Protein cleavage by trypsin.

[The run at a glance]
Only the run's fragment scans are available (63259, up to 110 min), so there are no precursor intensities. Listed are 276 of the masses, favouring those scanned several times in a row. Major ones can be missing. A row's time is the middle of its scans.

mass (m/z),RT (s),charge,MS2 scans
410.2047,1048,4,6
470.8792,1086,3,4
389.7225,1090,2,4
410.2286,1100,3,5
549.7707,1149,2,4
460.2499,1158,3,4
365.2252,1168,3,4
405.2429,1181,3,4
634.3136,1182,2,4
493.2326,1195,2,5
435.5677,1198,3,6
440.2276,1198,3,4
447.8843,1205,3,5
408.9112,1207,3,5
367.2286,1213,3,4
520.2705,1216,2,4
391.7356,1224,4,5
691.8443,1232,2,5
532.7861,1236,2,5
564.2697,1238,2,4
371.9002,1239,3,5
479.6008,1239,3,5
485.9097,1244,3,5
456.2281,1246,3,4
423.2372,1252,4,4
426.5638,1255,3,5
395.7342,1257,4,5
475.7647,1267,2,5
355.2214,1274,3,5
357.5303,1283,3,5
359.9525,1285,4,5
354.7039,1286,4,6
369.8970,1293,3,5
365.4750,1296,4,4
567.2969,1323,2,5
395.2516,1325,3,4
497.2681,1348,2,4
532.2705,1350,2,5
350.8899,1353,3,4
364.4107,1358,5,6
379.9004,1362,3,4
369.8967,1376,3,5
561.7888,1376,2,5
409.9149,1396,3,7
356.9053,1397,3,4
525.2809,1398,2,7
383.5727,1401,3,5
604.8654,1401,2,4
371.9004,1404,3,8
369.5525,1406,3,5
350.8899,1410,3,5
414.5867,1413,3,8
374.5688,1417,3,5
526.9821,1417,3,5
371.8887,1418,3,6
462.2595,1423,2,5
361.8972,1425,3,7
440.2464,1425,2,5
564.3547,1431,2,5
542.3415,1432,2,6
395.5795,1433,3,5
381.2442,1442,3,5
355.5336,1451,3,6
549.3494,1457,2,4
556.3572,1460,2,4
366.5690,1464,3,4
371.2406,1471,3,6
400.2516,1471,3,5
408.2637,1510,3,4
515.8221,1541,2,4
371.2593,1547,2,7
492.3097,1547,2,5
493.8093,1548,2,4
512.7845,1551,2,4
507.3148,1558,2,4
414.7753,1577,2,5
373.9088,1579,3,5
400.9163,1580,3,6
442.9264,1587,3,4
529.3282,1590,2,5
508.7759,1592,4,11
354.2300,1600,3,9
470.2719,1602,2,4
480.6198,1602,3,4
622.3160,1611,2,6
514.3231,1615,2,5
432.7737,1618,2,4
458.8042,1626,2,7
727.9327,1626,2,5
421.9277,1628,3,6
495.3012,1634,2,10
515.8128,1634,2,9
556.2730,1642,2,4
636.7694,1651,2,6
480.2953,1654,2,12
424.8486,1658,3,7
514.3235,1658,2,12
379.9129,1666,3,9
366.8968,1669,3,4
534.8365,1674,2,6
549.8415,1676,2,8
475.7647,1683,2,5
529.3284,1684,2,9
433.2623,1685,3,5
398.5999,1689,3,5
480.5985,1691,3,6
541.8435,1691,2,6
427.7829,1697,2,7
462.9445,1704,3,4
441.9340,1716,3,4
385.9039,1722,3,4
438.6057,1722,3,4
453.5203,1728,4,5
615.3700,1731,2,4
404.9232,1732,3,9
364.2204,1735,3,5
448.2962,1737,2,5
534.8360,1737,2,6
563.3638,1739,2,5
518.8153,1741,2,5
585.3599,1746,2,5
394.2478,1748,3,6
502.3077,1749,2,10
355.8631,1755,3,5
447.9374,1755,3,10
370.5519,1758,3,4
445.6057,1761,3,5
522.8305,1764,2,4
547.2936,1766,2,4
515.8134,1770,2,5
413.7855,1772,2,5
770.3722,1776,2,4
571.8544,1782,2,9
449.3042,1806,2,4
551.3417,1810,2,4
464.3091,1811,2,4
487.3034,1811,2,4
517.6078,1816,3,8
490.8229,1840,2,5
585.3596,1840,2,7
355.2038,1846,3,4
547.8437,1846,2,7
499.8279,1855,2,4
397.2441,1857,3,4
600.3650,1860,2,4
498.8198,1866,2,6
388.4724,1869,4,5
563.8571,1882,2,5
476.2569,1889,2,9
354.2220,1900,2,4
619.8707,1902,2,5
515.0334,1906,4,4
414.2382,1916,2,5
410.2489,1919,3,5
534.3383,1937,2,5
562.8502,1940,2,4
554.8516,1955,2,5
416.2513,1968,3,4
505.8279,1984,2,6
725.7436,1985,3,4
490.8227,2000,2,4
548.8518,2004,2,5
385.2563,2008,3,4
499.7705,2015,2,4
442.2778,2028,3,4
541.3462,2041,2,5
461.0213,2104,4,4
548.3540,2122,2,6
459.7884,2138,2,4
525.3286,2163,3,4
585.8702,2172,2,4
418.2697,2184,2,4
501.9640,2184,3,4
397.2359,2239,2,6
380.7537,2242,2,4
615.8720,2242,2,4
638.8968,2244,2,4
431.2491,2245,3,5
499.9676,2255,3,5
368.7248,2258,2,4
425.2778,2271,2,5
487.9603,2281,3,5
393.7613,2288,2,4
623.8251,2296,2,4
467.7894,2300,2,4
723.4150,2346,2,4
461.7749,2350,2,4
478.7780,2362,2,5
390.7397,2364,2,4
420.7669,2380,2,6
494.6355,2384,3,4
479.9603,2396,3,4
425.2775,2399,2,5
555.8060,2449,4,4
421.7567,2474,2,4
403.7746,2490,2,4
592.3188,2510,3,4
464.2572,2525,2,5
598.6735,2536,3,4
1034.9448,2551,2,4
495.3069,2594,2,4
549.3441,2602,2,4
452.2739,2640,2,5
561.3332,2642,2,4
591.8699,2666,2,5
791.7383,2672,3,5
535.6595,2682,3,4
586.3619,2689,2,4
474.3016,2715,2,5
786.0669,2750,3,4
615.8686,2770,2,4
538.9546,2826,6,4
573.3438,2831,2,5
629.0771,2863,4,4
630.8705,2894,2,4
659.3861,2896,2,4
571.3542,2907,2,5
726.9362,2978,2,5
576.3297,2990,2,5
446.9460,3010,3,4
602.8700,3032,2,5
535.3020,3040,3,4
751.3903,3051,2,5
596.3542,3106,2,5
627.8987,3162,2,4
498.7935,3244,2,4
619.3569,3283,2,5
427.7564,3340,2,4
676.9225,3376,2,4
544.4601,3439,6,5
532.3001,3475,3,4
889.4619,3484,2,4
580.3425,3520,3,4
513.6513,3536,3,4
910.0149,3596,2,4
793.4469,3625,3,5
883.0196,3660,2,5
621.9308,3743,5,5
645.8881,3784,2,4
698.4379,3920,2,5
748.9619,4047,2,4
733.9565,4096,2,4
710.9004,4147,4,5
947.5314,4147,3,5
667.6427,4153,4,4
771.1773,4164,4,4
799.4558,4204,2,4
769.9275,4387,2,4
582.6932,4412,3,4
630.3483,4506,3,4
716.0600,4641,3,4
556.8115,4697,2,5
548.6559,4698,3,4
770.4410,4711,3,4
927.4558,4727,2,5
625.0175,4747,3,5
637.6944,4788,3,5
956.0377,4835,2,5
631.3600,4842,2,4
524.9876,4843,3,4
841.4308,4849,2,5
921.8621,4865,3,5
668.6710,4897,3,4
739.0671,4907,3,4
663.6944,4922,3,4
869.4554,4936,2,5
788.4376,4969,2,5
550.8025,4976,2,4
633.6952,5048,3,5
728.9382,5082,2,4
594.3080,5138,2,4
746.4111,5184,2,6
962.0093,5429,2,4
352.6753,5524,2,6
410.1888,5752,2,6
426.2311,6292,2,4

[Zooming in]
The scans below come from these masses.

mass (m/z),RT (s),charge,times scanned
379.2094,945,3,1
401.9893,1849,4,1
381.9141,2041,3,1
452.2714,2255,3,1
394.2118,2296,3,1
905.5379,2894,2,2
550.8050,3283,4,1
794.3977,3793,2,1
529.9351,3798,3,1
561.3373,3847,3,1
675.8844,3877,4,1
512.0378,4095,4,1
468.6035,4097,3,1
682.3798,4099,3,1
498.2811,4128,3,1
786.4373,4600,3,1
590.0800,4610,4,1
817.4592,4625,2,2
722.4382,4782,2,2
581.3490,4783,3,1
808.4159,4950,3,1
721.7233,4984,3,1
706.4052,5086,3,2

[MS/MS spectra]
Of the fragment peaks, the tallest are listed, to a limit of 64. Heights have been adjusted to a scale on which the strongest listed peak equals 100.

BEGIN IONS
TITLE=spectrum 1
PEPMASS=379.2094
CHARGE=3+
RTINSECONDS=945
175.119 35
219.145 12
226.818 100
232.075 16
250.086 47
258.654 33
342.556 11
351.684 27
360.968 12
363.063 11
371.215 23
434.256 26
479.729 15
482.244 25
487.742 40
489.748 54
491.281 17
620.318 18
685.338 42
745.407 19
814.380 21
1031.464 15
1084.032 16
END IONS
Interpreted peaks: y1 (175.119), y4^2 (258.654), y6^2 (351.684), b1 (434.256), b2 (491.281), b3 (620.318), y3-17 (371.215), y6-17 (685.338)
Rank 1: [+304.2071]-EGEQGRR
Confidence: medium

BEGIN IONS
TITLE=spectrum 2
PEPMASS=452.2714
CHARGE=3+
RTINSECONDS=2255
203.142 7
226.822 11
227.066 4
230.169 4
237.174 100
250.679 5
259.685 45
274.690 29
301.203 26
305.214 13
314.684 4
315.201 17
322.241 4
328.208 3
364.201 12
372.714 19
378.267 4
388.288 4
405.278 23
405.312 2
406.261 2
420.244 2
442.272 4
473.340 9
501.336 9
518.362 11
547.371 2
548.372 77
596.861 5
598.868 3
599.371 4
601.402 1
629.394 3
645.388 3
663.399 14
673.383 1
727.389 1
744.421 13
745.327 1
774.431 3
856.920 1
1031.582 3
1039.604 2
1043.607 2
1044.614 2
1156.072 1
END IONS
Interpreted peaks: -
Rank 1: unassigned

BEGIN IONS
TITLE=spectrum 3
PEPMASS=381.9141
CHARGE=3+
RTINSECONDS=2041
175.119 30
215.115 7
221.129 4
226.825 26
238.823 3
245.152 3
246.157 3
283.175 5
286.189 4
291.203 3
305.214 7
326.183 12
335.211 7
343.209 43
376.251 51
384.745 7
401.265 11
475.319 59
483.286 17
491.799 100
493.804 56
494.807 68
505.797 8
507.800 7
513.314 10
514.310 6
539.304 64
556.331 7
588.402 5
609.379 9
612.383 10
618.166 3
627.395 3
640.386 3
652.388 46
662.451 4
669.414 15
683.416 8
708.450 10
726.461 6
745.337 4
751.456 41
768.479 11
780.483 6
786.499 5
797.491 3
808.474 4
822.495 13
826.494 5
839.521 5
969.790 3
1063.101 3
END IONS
Interpreted peaks: y1 (175.119), y2 (246.157), y3 (343.209), y5 (556.331), y6 (669.414), y6^2 (335.211), y7 (768.479), y7^2 (384.745), b1 (376.251), b2 (475.319), b3 (588.402), b5^2 (401.265), y3-17 (326.183), y5-17 (539.304), y6-17 (652.388), y7-17 (751.456), whole tag (305.214)
Rank 1: [+304.2071]-AVIGRPAR
Confidence: high

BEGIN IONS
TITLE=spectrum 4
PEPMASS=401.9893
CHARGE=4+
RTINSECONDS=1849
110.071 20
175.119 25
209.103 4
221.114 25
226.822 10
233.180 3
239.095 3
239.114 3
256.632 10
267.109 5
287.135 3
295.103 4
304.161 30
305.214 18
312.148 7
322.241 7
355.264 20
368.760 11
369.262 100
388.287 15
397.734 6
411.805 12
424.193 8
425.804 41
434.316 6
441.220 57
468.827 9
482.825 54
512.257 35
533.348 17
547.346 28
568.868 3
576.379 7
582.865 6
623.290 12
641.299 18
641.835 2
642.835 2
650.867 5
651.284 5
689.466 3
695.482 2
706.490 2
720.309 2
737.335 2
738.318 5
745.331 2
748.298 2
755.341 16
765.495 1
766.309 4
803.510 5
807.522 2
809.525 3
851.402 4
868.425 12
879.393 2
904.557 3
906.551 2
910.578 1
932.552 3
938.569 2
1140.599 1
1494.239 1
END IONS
Interpreted peaks: y1 (175.119), y2 (304.161), y3 (441.220), y3^2 (221.114), y4 (512.257), y4^2 (256.632), y5 (641.299), y6 (755.341), y7 (868.425), b1^2 (369.262), b2^2 (425.804), b3^2 (482.825), b4^2 (547.346), b5^2 (582.865), y2-17 (287.135), y3-17 (424.193), y5-18 (623.290), y5-18^2 (312.148), y6-18 (737.335), y6-17 (738.318), y7-17 (851.402), parent-17^4 (397.734), internal AH (209.103), internal HE-28 (239.114), internal HE (267.109), H immonium (110.071), whole tag (305.214)
Rank 1: [+304.2071]-K[+304.2071]LNEAHER
Confidence: high

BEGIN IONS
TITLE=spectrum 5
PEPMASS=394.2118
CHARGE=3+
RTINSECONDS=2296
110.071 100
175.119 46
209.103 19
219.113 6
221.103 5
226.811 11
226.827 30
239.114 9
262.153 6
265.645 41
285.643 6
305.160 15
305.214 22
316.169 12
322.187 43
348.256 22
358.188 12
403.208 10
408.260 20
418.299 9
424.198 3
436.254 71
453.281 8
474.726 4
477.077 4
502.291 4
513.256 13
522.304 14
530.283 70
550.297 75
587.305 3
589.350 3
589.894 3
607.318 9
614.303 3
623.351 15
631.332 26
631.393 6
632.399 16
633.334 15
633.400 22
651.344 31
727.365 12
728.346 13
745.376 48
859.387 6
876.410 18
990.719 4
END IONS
Interpreted peaks: y1 (175.119), y2 (322.187), y4 (530.283), y4^2 (265.645), y5 (631.332), y5^2 (316.169), y6 (745.376), b1 (436.254), b2 (550.297), b3 (651.344), y2-17 (305.160), y4-17 (513.256), y5-17 (614.303), y6-18 (727.365), y6-17 (728.346), b3-18 (633.334), a1 (408.260), a2 (522.304), a3 (623.351), internal HA (209.103), internal AF (219.113), internal TH-18 (221.103), internal TH (239.114), H immonium (110.071), whole tag (305.214)
Rank 1: [+304.2071]-MNTHAFR
Confidence: high

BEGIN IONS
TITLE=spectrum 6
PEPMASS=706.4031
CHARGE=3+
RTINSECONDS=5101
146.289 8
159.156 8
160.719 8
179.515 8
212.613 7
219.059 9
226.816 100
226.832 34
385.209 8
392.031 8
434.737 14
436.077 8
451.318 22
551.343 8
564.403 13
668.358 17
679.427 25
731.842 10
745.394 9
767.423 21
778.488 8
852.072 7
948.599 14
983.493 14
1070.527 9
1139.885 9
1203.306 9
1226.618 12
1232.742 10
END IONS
Interpreted peaks: y1 (451.318), y2 (564.403), y3 (679.427), y6 (948.599), b3 (668.358), b4 (767.423), b6 (983.493), b7 (1070.527), b9 (1226.618), internal GIVD (385.209)
Rank 1: [+304.2071]-FTDVTDSVGIVDLK[+304.2071]
Confidence: high

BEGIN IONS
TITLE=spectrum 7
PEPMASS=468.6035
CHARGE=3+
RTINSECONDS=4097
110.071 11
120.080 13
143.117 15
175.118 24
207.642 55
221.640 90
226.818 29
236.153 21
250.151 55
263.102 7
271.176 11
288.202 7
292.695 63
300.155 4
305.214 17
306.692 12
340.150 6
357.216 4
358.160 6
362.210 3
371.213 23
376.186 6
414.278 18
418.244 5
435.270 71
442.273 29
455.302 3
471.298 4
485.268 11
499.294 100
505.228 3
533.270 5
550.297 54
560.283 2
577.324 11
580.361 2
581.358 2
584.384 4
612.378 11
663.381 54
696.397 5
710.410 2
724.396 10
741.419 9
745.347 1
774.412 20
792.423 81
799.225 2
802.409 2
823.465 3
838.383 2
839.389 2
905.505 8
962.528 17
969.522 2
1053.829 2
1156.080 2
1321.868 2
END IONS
Interpreted peaks: y1 (175.118), y2 (288.202), y3 (435.270), y4 (550.297), y5 (663.381), y6 (792.423), y7 (905.505), y8 (962.528), b1 (442.273), b1^2 (221.640), b2 (499.294), b2^2 (250.151), b3 (612.378), b3^2 (306.692), b4 (741.419), b4^2 (371.213), b6 (969.522), b6^2 (485.268), y2-17 (271.176), y3-17 (418.244), y4-17 (533.270), y6-18 (774.412), b4-18^2 (362.210), a1 (414.278), a2 (471.298), a3 (584.384), internal DF (263.102), internal GIE (300.155), internal EID-18 (340.150), internal EID (358.160), internal IDF (376.186), internal EIDF (505.228), H immonium (110.071), F immonium (120.080), whole tag (305.214)
Rank 1: [+304.2071]-HGIEIDFIR
Confidence: high

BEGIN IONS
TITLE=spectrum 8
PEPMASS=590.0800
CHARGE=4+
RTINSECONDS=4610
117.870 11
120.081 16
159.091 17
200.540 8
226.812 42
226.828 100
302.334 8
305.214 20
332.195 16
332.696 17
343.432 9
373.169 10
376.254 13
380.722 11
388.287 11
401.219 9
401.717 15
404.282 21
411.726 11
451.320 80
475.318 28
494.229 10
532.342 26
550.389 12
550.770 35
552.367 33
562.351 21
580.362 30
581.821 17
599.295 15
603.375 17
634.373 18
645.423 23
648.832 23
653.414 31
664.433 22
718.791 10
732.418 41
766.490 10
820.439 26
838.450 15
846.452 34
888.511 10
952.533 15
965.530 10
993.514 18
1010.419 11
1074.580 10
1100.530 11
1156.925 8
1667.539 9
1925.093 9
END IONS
Interpreted peaks: y1 (451.320), y2 (552.367), y3 (653.414), y4 (766.490), b1 (404.282), b2 (475.318), b3 (603.375), b4 (732.418), b6 (888.511), b7 (1074.580), W immonium (159.091), whole tag (305.214)
Rank 1: [+304.2071]-VAQEVGWQYPEITTK[+304.2071]
Confidence: high
Another precursor seems to contribute: [+304.2071]-EISPDFINVK[+304.2071] (3+), giving y2 (550.389), b3 (634.373), y3 (664.433), b5 (846.452), b6 (993.514)

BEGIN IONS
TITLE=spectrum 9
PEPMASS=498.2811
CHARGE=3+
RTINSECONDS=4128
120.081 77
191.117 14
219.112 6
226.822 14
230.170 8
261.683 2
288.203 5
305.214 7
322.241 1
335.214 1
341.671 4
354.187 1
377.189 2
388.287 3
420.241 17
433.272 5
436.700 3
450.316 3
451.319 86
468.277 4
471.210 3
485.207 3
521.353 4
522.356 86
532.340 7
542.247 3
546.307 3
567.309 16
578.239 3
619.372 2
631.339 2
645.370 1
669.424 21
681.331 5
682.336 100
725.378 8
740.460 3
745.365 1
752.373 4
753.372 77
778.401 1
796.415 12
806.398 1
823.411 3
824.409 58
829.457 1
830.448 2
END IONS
Interpreted peaks: y1 (451.319), y2 (522.356), y2^2 (261.683), y3 (669.424), y3^2 (335.214), y4 (740.460), b1 (420.241), b2 (567.309), b3 (682.336), b4 (753.372), b5 (824.409), b5-18 (806.398), a4 (725.378), a5 (796.415), internal AF-28 (191.117), internal AF (219.112), F immonium (120.081), whole tag (305.214)
Rank 1: [+304.2071]-DFDAAFAK[+304.2071]
Confidence: high

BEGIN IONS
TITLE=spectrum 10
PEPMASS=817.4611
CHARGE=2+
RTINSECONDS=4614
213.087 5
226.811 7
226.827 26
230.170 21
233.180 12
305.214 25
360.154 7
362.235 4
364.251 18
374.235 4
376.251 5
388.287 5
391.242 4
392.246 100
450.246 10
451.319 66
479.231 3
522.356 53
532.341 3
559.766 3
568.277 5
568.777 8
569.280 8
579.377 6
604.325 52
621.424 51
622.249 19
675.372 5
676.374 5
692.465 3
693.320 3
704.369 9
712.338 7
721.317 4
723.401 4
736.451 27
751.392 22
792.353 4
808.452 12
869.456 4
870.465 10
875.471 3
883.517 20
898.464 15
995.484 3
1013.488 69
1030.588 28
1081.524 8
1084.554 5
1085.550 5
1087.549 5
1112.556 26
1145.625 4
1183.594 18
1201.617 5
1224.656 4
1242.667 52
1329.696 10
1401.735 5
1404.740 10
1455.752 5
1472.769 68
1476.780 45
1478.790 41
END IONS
Interpreted peaks: y1 (451.319), y2 (522.356), y3 (621.424), y4 (736.451), y5 (883.517), y6 (1030.588), y7 (1145.625), y8 (1242.667), b1 (392.246), b3 (604.325), b4 (751.392), b5 (898.464), b6 (1013.488), b7 (1112.556), b8 (1183.594), y8-18 (1224.656), b6-18 (995.484), a1 (364.251), a4 (723.401), a5 (870.465), parent-18^2 (808.452), internal PD (213.087), internal PDF (360.154), internal PDFFD (622.249), internal PDFFDV (721.317), whole tag (305.214)
Rank 1: [+304.2071]-SPDFFDVAK[+304.2071]
Confidence: high

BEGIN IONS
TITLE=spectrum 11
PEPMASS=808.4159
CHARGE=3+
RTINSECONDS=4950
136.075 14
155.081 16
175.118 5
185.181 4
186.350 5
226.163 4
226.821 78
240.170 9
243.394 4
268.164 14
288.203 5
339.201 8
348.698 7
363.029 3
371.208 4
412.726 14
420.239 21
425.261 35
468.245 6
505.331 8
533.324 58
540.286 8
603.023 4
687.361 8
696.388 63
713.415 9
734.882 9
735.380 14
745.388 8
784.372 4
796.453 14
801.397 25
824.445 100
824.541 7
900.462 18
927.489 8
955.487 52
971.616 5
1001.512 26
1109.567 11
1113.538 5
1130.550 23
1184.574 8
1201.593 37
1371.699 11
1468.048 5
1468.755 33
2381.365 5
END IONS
Interpreted peaks: y1 (175.118), y2 (288.203), y3 (425.261), y4 (540.286), y5 (687.361), y6 (801.397), y7 (900.462), y8 (1001.512), y9 (1130.550), y10 (1201.593), y12 (1371.699), y13 (1468.755), y13^2 (734.882), b1 (420.239), b2 (533.324), b3 (696.388), b4 (824.445), b5 (955.487), b7 (1109.567), y6-17 (784.372), y9-17 (1113.538), y10-17 (1184.574), a2 (505.331), a4 (796.453), a5 (927.489), internal PG (155.081), internal PGI (268.164), internal PGIA (339.201), internal PGIAE (468.245), Y immonium (136.075), y13^2 M+1 (735.380)
Rank 1: [+304.2071]-DIYQMPGIAETVNFDHIR
Confidence: high

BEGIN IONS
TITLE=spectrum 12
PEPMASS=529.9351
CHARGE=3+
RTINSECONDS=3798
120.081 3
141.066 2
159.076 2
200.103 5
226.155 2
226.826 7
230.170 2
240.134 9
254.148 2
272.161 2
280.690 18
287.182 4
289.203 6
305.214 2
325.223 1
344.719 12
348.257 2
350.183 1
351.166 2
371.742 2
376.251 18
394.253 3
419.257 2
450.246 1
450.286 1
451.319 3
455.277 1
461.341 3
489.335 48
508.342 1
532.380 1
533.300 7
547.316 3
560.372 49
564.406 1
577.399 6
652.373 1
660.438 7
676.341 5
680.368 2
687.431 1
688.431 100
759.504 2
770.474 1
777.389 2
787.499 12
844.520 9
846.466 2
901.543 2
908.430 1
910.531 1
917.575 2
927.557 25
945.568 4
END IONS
Interpreted peaks: y3 (450.246), y5 (676.341), y6 (777.389), y7 (908.430), b1 (419.257), b2 (533.300), b3 (680.368), a3 (652.373), F immonium (120.081), whole tag (305.214)
Rank 1: [+304.2071]-NNFMTPEQFR
Confidence: fairly high

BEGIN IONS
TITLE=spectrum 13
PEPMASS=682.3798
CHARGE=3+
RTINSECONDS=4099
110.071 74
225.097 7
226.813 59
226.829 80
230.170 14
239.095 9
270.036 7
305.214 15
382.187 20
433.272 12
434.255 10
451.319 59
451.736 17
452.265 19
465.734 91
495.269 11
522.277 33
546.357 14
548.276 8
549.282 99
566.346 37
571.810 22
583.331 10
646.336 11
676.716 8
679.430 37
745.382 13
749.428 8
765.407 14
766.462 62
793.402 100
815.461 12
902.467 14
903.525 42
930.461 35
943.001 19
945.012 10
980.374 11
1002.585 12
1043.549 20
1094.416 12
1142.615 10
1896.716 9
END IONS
Interpreted peaks: y1 (451.319), y2 (566.346), y3 (679.430), y4 (766.462), y5 (903.525), y5^2 (452.265), y6 (1002.585), b1 (434.255), b2 (549.282), b3 (646.336), b4 (793.402), b5 (930.461), b5^2 (465.734), b6 (1043.549), b6^2 (522.277), b7 (1142.615), b7^2 (571.810), y4-17 (749.428), a4 (765.407), a5 (902.467), internal HS (225.097), internal PFH (382.187), internal PFHI (495.269), H immonium (110.071), whole tag (305.214)
Rank 1: [+304.2071]-EDPFHIVHSIDK[+304.2071]
Confidence: medium
Competing matches: [+304.2071]-EDPFHLVHSIDK[+304.2071] (very low)
These differ only by I and L, which have the same mass.

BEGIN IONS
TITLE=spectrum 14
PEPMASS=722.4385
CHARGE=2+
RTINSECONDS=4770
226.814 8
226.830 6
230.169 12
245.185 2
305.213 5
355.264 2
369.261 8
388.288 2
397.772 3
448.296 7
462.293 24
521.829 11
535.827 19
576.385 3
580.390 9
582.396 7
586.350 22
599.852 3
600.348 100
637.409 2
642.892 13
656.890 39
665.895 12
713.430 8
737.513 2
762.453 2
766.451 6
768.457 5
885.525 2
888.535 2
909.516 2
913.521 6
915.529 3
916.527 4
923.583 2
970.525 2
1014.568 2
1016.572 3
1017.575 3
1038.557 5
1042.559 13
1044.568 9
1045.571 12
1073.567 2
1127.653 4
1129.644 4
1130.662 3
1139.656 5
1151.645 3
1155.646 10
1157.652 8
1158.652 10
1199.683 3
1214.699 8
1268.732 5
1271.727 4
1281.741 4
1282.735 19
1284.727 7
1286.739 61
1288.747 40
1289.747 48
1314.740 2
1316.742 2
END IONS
Interpreted peaks: y2 (245.185), b1 (737.513), b3 (923.583), b4^2 (535.827), b5 (1199.683), b5^2 (600.348), b6^2 (656.890), parent-18^2 (713.430), whole tag (305.213)
Rank 1: [+304.2071]-K[+304.2071]GEFELL
Confidence: very low

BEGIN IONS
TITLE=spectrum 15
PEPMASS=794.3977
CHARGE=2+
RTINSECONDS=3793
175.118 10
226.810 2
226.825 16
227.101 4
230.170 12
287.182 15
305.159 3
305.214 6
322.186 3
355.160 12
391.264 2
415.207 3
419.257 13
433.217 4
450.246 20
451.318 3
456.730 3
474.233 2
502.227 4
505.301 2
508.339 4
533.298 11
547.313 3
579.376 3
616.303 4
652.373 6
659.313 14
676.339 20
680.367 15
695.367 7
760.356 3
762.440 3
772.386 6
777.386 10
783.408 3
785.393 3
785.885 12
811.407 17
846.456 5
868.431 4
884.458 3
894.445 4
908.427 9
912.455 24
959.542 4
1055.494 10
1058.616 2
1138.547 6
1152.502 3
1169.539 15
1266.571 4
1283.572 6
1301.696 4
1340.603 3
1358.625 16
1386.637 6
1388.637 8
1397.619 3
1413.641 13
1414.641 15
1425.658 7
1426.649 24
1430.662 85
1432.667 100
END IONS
Same neutral mass as scan 12, in a different charge state and at about the same time. Shared peaks include that scan's b1, b2, b3, y3, y5, y6 and y7.
Interpreted peaks: y1 (175.118), y2 (322.186), y3 (450.246), y5 (676.339), y6 (777.386), y7 (908.427), y8 (1055.494), y9 (1169.539), b1 (419.257), b2 (533.298), b3 (680.367), b4 (811.407), b5 (912.455), b7 (1138.547), y2-17 (305.159), y3-17 (433.217), y5-17 (659.313), y6-17 (760.356), y9-17 (1152.502), b5-18 (894.445), a1 (391.264), a2 (505.301), a3 (652.373), a4 (783.408), a5 (884.458), parent-18^2 (785.393), parent-17^2 (785.885), internal PEQ (355.160), internal PEQF (502.227), whole tag (305.214)
Rank 1: [+304.2071]-NNFMTPEQFR
Confidence: high

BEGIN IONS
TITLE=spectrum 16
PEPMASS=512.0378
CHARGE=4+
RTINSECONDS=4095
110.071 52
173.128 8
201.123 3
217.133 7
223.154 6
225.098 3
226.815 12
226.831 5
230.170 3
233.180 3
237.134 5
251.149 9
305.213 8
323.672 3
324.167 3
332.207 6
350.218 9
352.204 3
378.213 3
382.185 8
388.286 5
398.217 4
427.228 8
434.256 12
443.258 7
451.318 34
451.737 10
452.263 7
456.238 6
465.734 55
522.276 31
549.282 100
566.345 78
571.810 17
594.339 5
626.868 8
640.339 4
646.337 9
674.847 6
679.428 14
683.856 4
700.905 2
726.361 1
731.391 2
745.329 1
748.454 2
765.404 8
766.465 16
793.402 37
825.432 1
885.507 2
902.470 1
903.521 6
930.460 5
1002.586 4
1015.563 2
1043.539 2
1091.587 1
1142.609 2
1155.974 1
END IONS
Interpreted peaks: y1 (451.318), y2 (566.345), y3 (679.428), y4 (766.465), y5 (903.521), y5^2 (452.263), y6 (1002.586), y8^2 (626.868), b1 (434.256), b2 (549.282), b3 (646.337), b4 (793.402), b5 (930.460), b5^2 (465.734), b6 (1043.539), b6^2 (522.276), b7 (1142.609), b7^2 (571.810), b8^2 (640.339), b8^3 (427.228), b9^2 (683.856), b9^3 (456.238), y4-18 (748.454), y5-18 (885.507), y5-18^2 (443.258), b9-18^2 (674.847), b10-18^2 (731.391), a4 (765.404), a5 (902.470), internal SI-28 (173.128), internal SI (201.123), internal HI-28 (223.154), internal HS (225.098), internal VH (237.134), internal HI (251.149), internal VHS (324.167), internal HIV (350.218), internal PFH (382.185), internal FHI (398.217), internal PFHIV (594.339), H immonium (110.071), whole tag (305.213)
Rank 1: [+304.2071]-EDPFHIVHSIDK[+304.2071]
Confidence: medium
Competing matches: [+304.2071]-EDPFHLVHSIDK[+304.2071] (very low)
These differ only by I and L, which have the same mass.

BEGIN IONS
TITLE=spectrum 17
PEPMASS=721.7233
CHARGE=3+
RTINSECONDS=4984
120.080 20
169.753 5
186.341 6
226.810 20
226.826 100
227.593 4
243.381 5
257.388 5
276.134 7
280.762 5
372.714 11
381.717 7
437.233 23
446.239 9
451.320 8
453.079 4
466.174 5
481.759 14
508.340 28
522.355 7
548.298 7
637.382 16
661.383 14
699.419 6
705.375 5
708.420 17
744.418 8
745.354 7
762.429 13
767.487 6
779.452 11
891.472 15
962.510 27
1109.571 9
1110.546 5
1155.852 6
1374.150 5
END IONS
Interpreted peaks: y1 (451.320), y2 (508.340), y3 (637.382), y4 (708.420), y5 (779.452), b2 (548.298), b3 (661.383), b4 (762.429), b5 (891.472), b6 (962.510), b7 (1109.571), y5-17^2 (381.717), b4-18 (744.418), internal FQ (276.134), F immonium (120.080)
Rank 1: [+304.2071]-QDLTEAFQFAAEGK[+304.2071]
Confidence: high

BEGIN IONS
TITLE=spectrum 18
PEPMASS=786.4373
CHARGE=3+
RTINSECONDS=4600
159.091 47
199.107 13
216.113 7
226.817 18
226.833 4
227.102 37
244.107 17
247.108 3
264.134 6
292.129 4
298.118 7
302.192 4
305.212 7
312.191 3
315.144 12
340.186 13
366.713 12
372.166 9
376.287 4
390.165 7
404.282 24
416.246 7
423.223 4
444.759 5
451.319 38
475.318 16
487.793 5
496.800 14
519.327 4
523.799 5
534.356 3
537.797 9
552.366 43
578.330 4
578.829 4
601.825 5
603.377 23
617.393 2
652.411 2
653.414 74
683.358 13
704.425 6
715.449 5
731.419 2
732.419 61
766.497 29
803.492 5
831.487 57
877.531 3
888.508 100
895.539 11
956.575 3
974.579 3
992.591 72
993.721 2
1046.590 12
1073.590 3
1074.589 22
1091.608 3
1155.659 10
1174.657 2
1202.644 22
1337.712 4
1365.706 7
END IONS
Same neutral mass as scan 8, at another charge and at about the same time. Shared peaks include scan 8's b3, b4, b6, b7, y1, y2, y3 and y4.
Interpreted peaks: y1 (451.319), y2 (552.366), y3 (653.414), y4 (766.497), y5 (895.539), y6 (992.591), y6^2 (496.800), y7 (1155.659), y7^2 (578.330), b1 (404.282), b2 (475.318), b3 (603.377), b4 (732.419), b5 (831.487), b6 (888.508), b7 (1074.589), b8 (1202.644), b9 (1365.706), y2-18 (534.356), y5-18 (877.531), y6-18 (974.579), y6-18^2 (487.793), a1 (376.287), a4 (704.425), a5 (803.492), a7 (1046.590), a8 (1174.657), a9 (1337.712), internal PE-28 (199.107), internal GW-28 (216.113), internal PE (227.102), internal GW (244.107), internal QY-28 (264.134), internal QY (292.129), internal WQ (315.144), internal PEI (340.186), internal GWQ (372.166), internal YPE (390.165), W immonium (159.091), whole tag (305.212), y7^2 M+1 (578.829)
Rank 1: [+304.2071]-VAQEVGWQYPEITTK[+304.2071]
Confidence: high

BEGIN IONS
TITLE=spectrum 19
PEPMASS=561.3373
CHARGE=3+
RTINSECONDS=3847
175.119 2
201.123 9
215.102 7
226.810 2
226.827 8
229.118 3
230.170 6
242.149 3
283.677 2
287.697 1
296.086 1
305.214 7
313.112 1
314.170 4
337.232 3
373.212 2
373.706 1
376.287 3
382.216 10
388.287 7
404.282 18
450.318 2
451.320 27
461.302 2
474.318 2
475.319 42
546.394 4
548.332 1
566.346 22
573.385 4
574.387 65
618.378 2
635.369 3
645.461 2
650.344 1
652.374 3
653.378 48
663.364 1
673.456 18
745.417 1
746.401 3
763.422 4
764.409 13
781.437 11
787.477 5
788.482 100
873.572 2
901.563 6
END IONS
Interpreted peaks: y1 (451.320), y2 (566.346), y2^2 (283.677), y3 (653.378), y4 (781.437), b1 (404.282), b2 (475.319), b3 (574.387), b4 (673.456), b5 (788.482), b6 (901.563), y2-18 (548.332), y3-18 (635.369), y4-18 (763.422), y4-17 (764.409), y4-18^2 (382.216), a1 (376.287), a3 (546.394), a4 (645.461), a6 (873.572), internal DI-28 (201.123), internal VD (215.102), internal DI (229.118), internal IQ (242.149), internal VVD (314.170), whole tag (305.214)
Rank 1: [+304.2071]-VAVVDIQSDK[+304.2071]
Confidence: high

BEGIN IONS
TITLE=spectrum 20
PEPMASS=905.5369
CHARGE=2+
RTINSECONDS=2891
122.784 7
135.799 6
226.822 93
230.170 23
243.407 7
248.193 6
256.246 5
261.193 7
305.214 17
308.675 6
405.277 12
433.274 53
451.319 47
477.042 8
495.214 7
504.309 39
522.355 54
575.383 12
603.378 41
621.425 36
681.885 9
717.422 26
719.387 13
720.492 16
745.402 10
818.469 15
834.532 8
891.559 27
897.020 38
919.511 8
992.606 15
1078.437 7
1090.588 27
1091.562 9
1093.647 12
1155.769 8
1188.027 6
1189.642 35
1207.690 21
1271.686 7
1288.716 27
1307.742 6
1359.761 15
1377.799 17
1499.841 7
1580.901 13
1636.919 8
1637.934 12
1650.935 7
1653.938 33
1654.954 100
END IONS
Interpreted peaks: y1 (451.319), y2 (522.355), y3 (621.425), y4 (720.492), y5 (834.532), y6 (891.559), y7 (992.606), y8 (1093.647), y9 (1207.690), y11 (1377.799), b1 (433.274), b2 (504.309), b3 (603.378), b4 (717.422), b5 (818.469), b6 (919.511), b8 (1090.588), b9 (1189.642), b10 (1288.716), b11 (1359.761), b10-17 (1271.686), a1 (405.277), a3 (575.383), parent-17^2 (897.020), whole tag (305.214)
Rank 1: [+304.2071]-QAVNTTGNVVAK[+304.2071]
Confidence: high

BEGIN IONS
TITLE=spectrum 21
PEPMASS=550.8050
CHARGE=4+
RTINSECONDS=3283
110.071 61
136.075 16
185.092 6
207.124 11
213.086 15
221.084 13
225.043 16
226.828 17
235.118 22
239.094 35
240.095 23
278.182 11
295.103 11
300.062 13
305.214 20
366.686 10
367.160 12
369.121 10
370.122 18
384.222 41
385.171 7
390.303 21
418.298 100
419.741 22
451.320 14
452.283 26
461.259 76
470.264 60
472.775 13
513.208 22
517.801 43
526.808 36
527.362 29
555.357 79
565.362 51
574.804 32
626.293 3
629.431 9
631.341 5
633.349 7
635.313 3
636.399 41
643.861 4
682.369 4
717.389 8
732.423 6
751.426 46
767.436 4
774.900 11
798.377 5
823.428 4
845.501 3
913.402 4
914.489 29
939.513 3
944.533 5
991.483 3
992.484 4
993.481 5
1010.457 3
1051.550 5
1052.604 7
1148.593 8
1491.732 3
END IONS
Interpreted peaks: y1 (451.320), y3 (565.362), y4 (636.399), y5 (751.426), y6 (914.489), y7 (1051.550), y8 (1148.593), y8^2 (574.804), y9^2 (631.341), y11^2 (717.389), y12^2 (774.900), y13^2 (823.428), b1 (418.298), b2 (555.357), b2^2 (278.182), b4 (767.436), b4^2 (384.222), b5^2 (419.741), b6 (939.513), b6^2 (470.264), b7 (1052.604), b7^2 (526.808), b9^2 (643.861), b6-18^2 (461.259), b7-18^2 (517.801), a1 (390.303), a2 (527.362), internal PD-28 (185.092), internal HP-28 (207.124), internal PD (213.086), internal HP (235.118), internal PDAT (385.171), internal PHYD (513.208), H immonium (110.071), Y immonium (136.075), whole tag (305.214)
Rank 1: [+304.2071]-LHPDATLPHYDAGGK[+304.2071]
Confidence: high

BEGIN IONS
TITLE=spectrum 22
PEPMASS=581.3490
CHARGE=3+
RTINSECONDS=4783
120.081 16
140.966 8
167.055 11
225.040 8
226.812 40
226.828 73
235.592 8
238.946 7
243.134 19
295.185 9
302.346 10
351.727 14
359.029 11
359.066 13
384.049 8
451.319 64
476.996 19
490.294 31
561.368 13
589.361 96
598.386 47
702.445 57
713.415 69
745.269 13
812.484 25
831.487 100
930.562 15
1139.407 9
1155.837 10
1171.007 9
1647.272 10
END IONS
Interpreted peaks: y1 (451.319), y2 (598.386), y3 (713.415), y4 (812.484), b2 (490.294), b3 (589.361), b4 (702.445), b5 (831.487), b6 (930.562), a3 (561.368), internal IE (243.134), F immonium (120.081)
Rank 1: [+304.2071]-QGVIEVVDFK[+304.2071]
Confidence: high

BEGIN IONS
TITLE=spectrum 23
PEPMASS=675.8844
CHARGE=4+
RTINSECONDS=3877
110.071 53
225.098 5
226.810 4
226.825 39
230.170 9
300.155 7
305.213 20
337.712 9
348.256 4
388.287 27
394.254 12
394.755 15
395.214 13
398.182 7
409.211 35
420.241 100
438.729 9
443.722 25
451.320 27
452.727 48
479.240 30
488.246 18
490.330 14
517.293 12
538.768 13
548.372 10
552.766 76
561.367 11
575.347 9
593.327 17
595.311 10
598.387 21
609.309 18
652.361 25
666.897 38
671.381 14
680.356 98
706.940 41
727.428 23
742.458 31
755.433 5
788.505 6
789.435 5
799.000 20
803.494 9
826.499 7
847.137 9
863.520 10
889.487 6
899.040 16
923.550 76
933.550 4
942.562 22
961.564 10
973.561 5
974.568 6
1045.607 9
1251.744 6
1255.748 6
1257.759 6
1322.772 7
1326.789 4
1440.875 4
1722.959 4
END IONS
Interpreted peaks: y1 (451.320), y2 (598.387), y3 (727.428), y4 (826.499), y5 (923.550), y7^2 (706.940), y8^2 (742.458), y9^2 (799.000), y10^2 (863.520), y11^2 (899.040), y12^2 (942.562), b1 (420.241), b2 (517.293), b3 (680.356), b4^2 (409.211), b5^2 (452.727), b6^2 (488.246), b7^2 (552.766), b8^2 (609.309), b11^2 (889.487), b11^3 (593.327), y12-18^2 (933.550), b5-18^2 (443.722), b6-18^2 (479.240), a3 (652.361), parent-18^4 (671.381), internal HS (225.098), internal PYH (398.182), internal GK[+304.2071] (490.330), internal AGK[+304.2071] (561.367), H immonium (110.071), whole tag (305.213)
Rank 1: [+304.2071]-DPYHSAELAGK[+304.2071]PVEFK[+304.2071]
Confidence: high

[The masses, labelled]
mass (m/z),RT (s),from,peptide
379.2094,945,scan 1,[+304.2071]-EGEQGRR (uncertain)
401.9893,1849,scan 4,[+304.2071]-K[+304.2071]LNEAHER
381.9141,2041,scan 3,[+304.2071]-AVIGRPAR
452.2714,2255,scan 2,unknown
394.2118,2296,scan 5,[+304.2071]-MNTHAFR
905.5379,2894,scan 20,[+304.2071]-QAVNTTGNVVAK[+304.2071]
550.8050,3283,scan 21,[+304.2071]-LHPDATLPHYDAGGK[+304.2071]
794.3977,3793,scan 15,[+304.2071]-NNFMTPEQFR
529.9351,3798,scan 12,[+304.2071]-NNFMTPEQFR
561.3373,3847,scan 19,[+304.2071]-VAVVDIQSDK[+304.2071]
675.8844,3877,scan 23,[+304.2071]-DPYHSAELAGK[+304.2071]PVEFK[+304.2071]
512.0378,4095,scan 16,[+304.2071]-EDPFHIVHSIDK[+304.2071] (I or L uncertain)
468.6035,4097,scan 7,[+304.2071]-HGIEIDFIR
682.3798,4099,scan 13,[+304.2071]-EDPFHIVHSIDK[+304.2071] (I or L uncertain)
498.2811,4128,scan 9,[+304.2071]-DFDAAFAK[+304.2071]
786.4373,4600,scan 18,[+304.2071]-VAQEVGWQYPEITTK[+304.2071]
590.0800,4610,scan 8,[+304.2071]-VAQEVGWQYPEITTK[+304.2071]
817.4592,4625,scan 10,[+304.2071]-SPDFFDVAK[+304.2071]
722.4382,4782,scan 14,[+304.2071]-K[+304.2071]GEFELL (only a guess)
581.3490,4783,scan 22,[+304.2071]-QGVIEVVDFK[+304.2071]
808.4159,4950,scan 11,[+304.2071]-DIYQMPGIAETVNFDHIR
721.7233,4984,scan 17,[+304.2071]-QDLTEAFQFAAEGK[+304.2071]
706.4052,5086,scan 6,[+304.2071]-FTDVTDSVGIVDLK[+304.2071]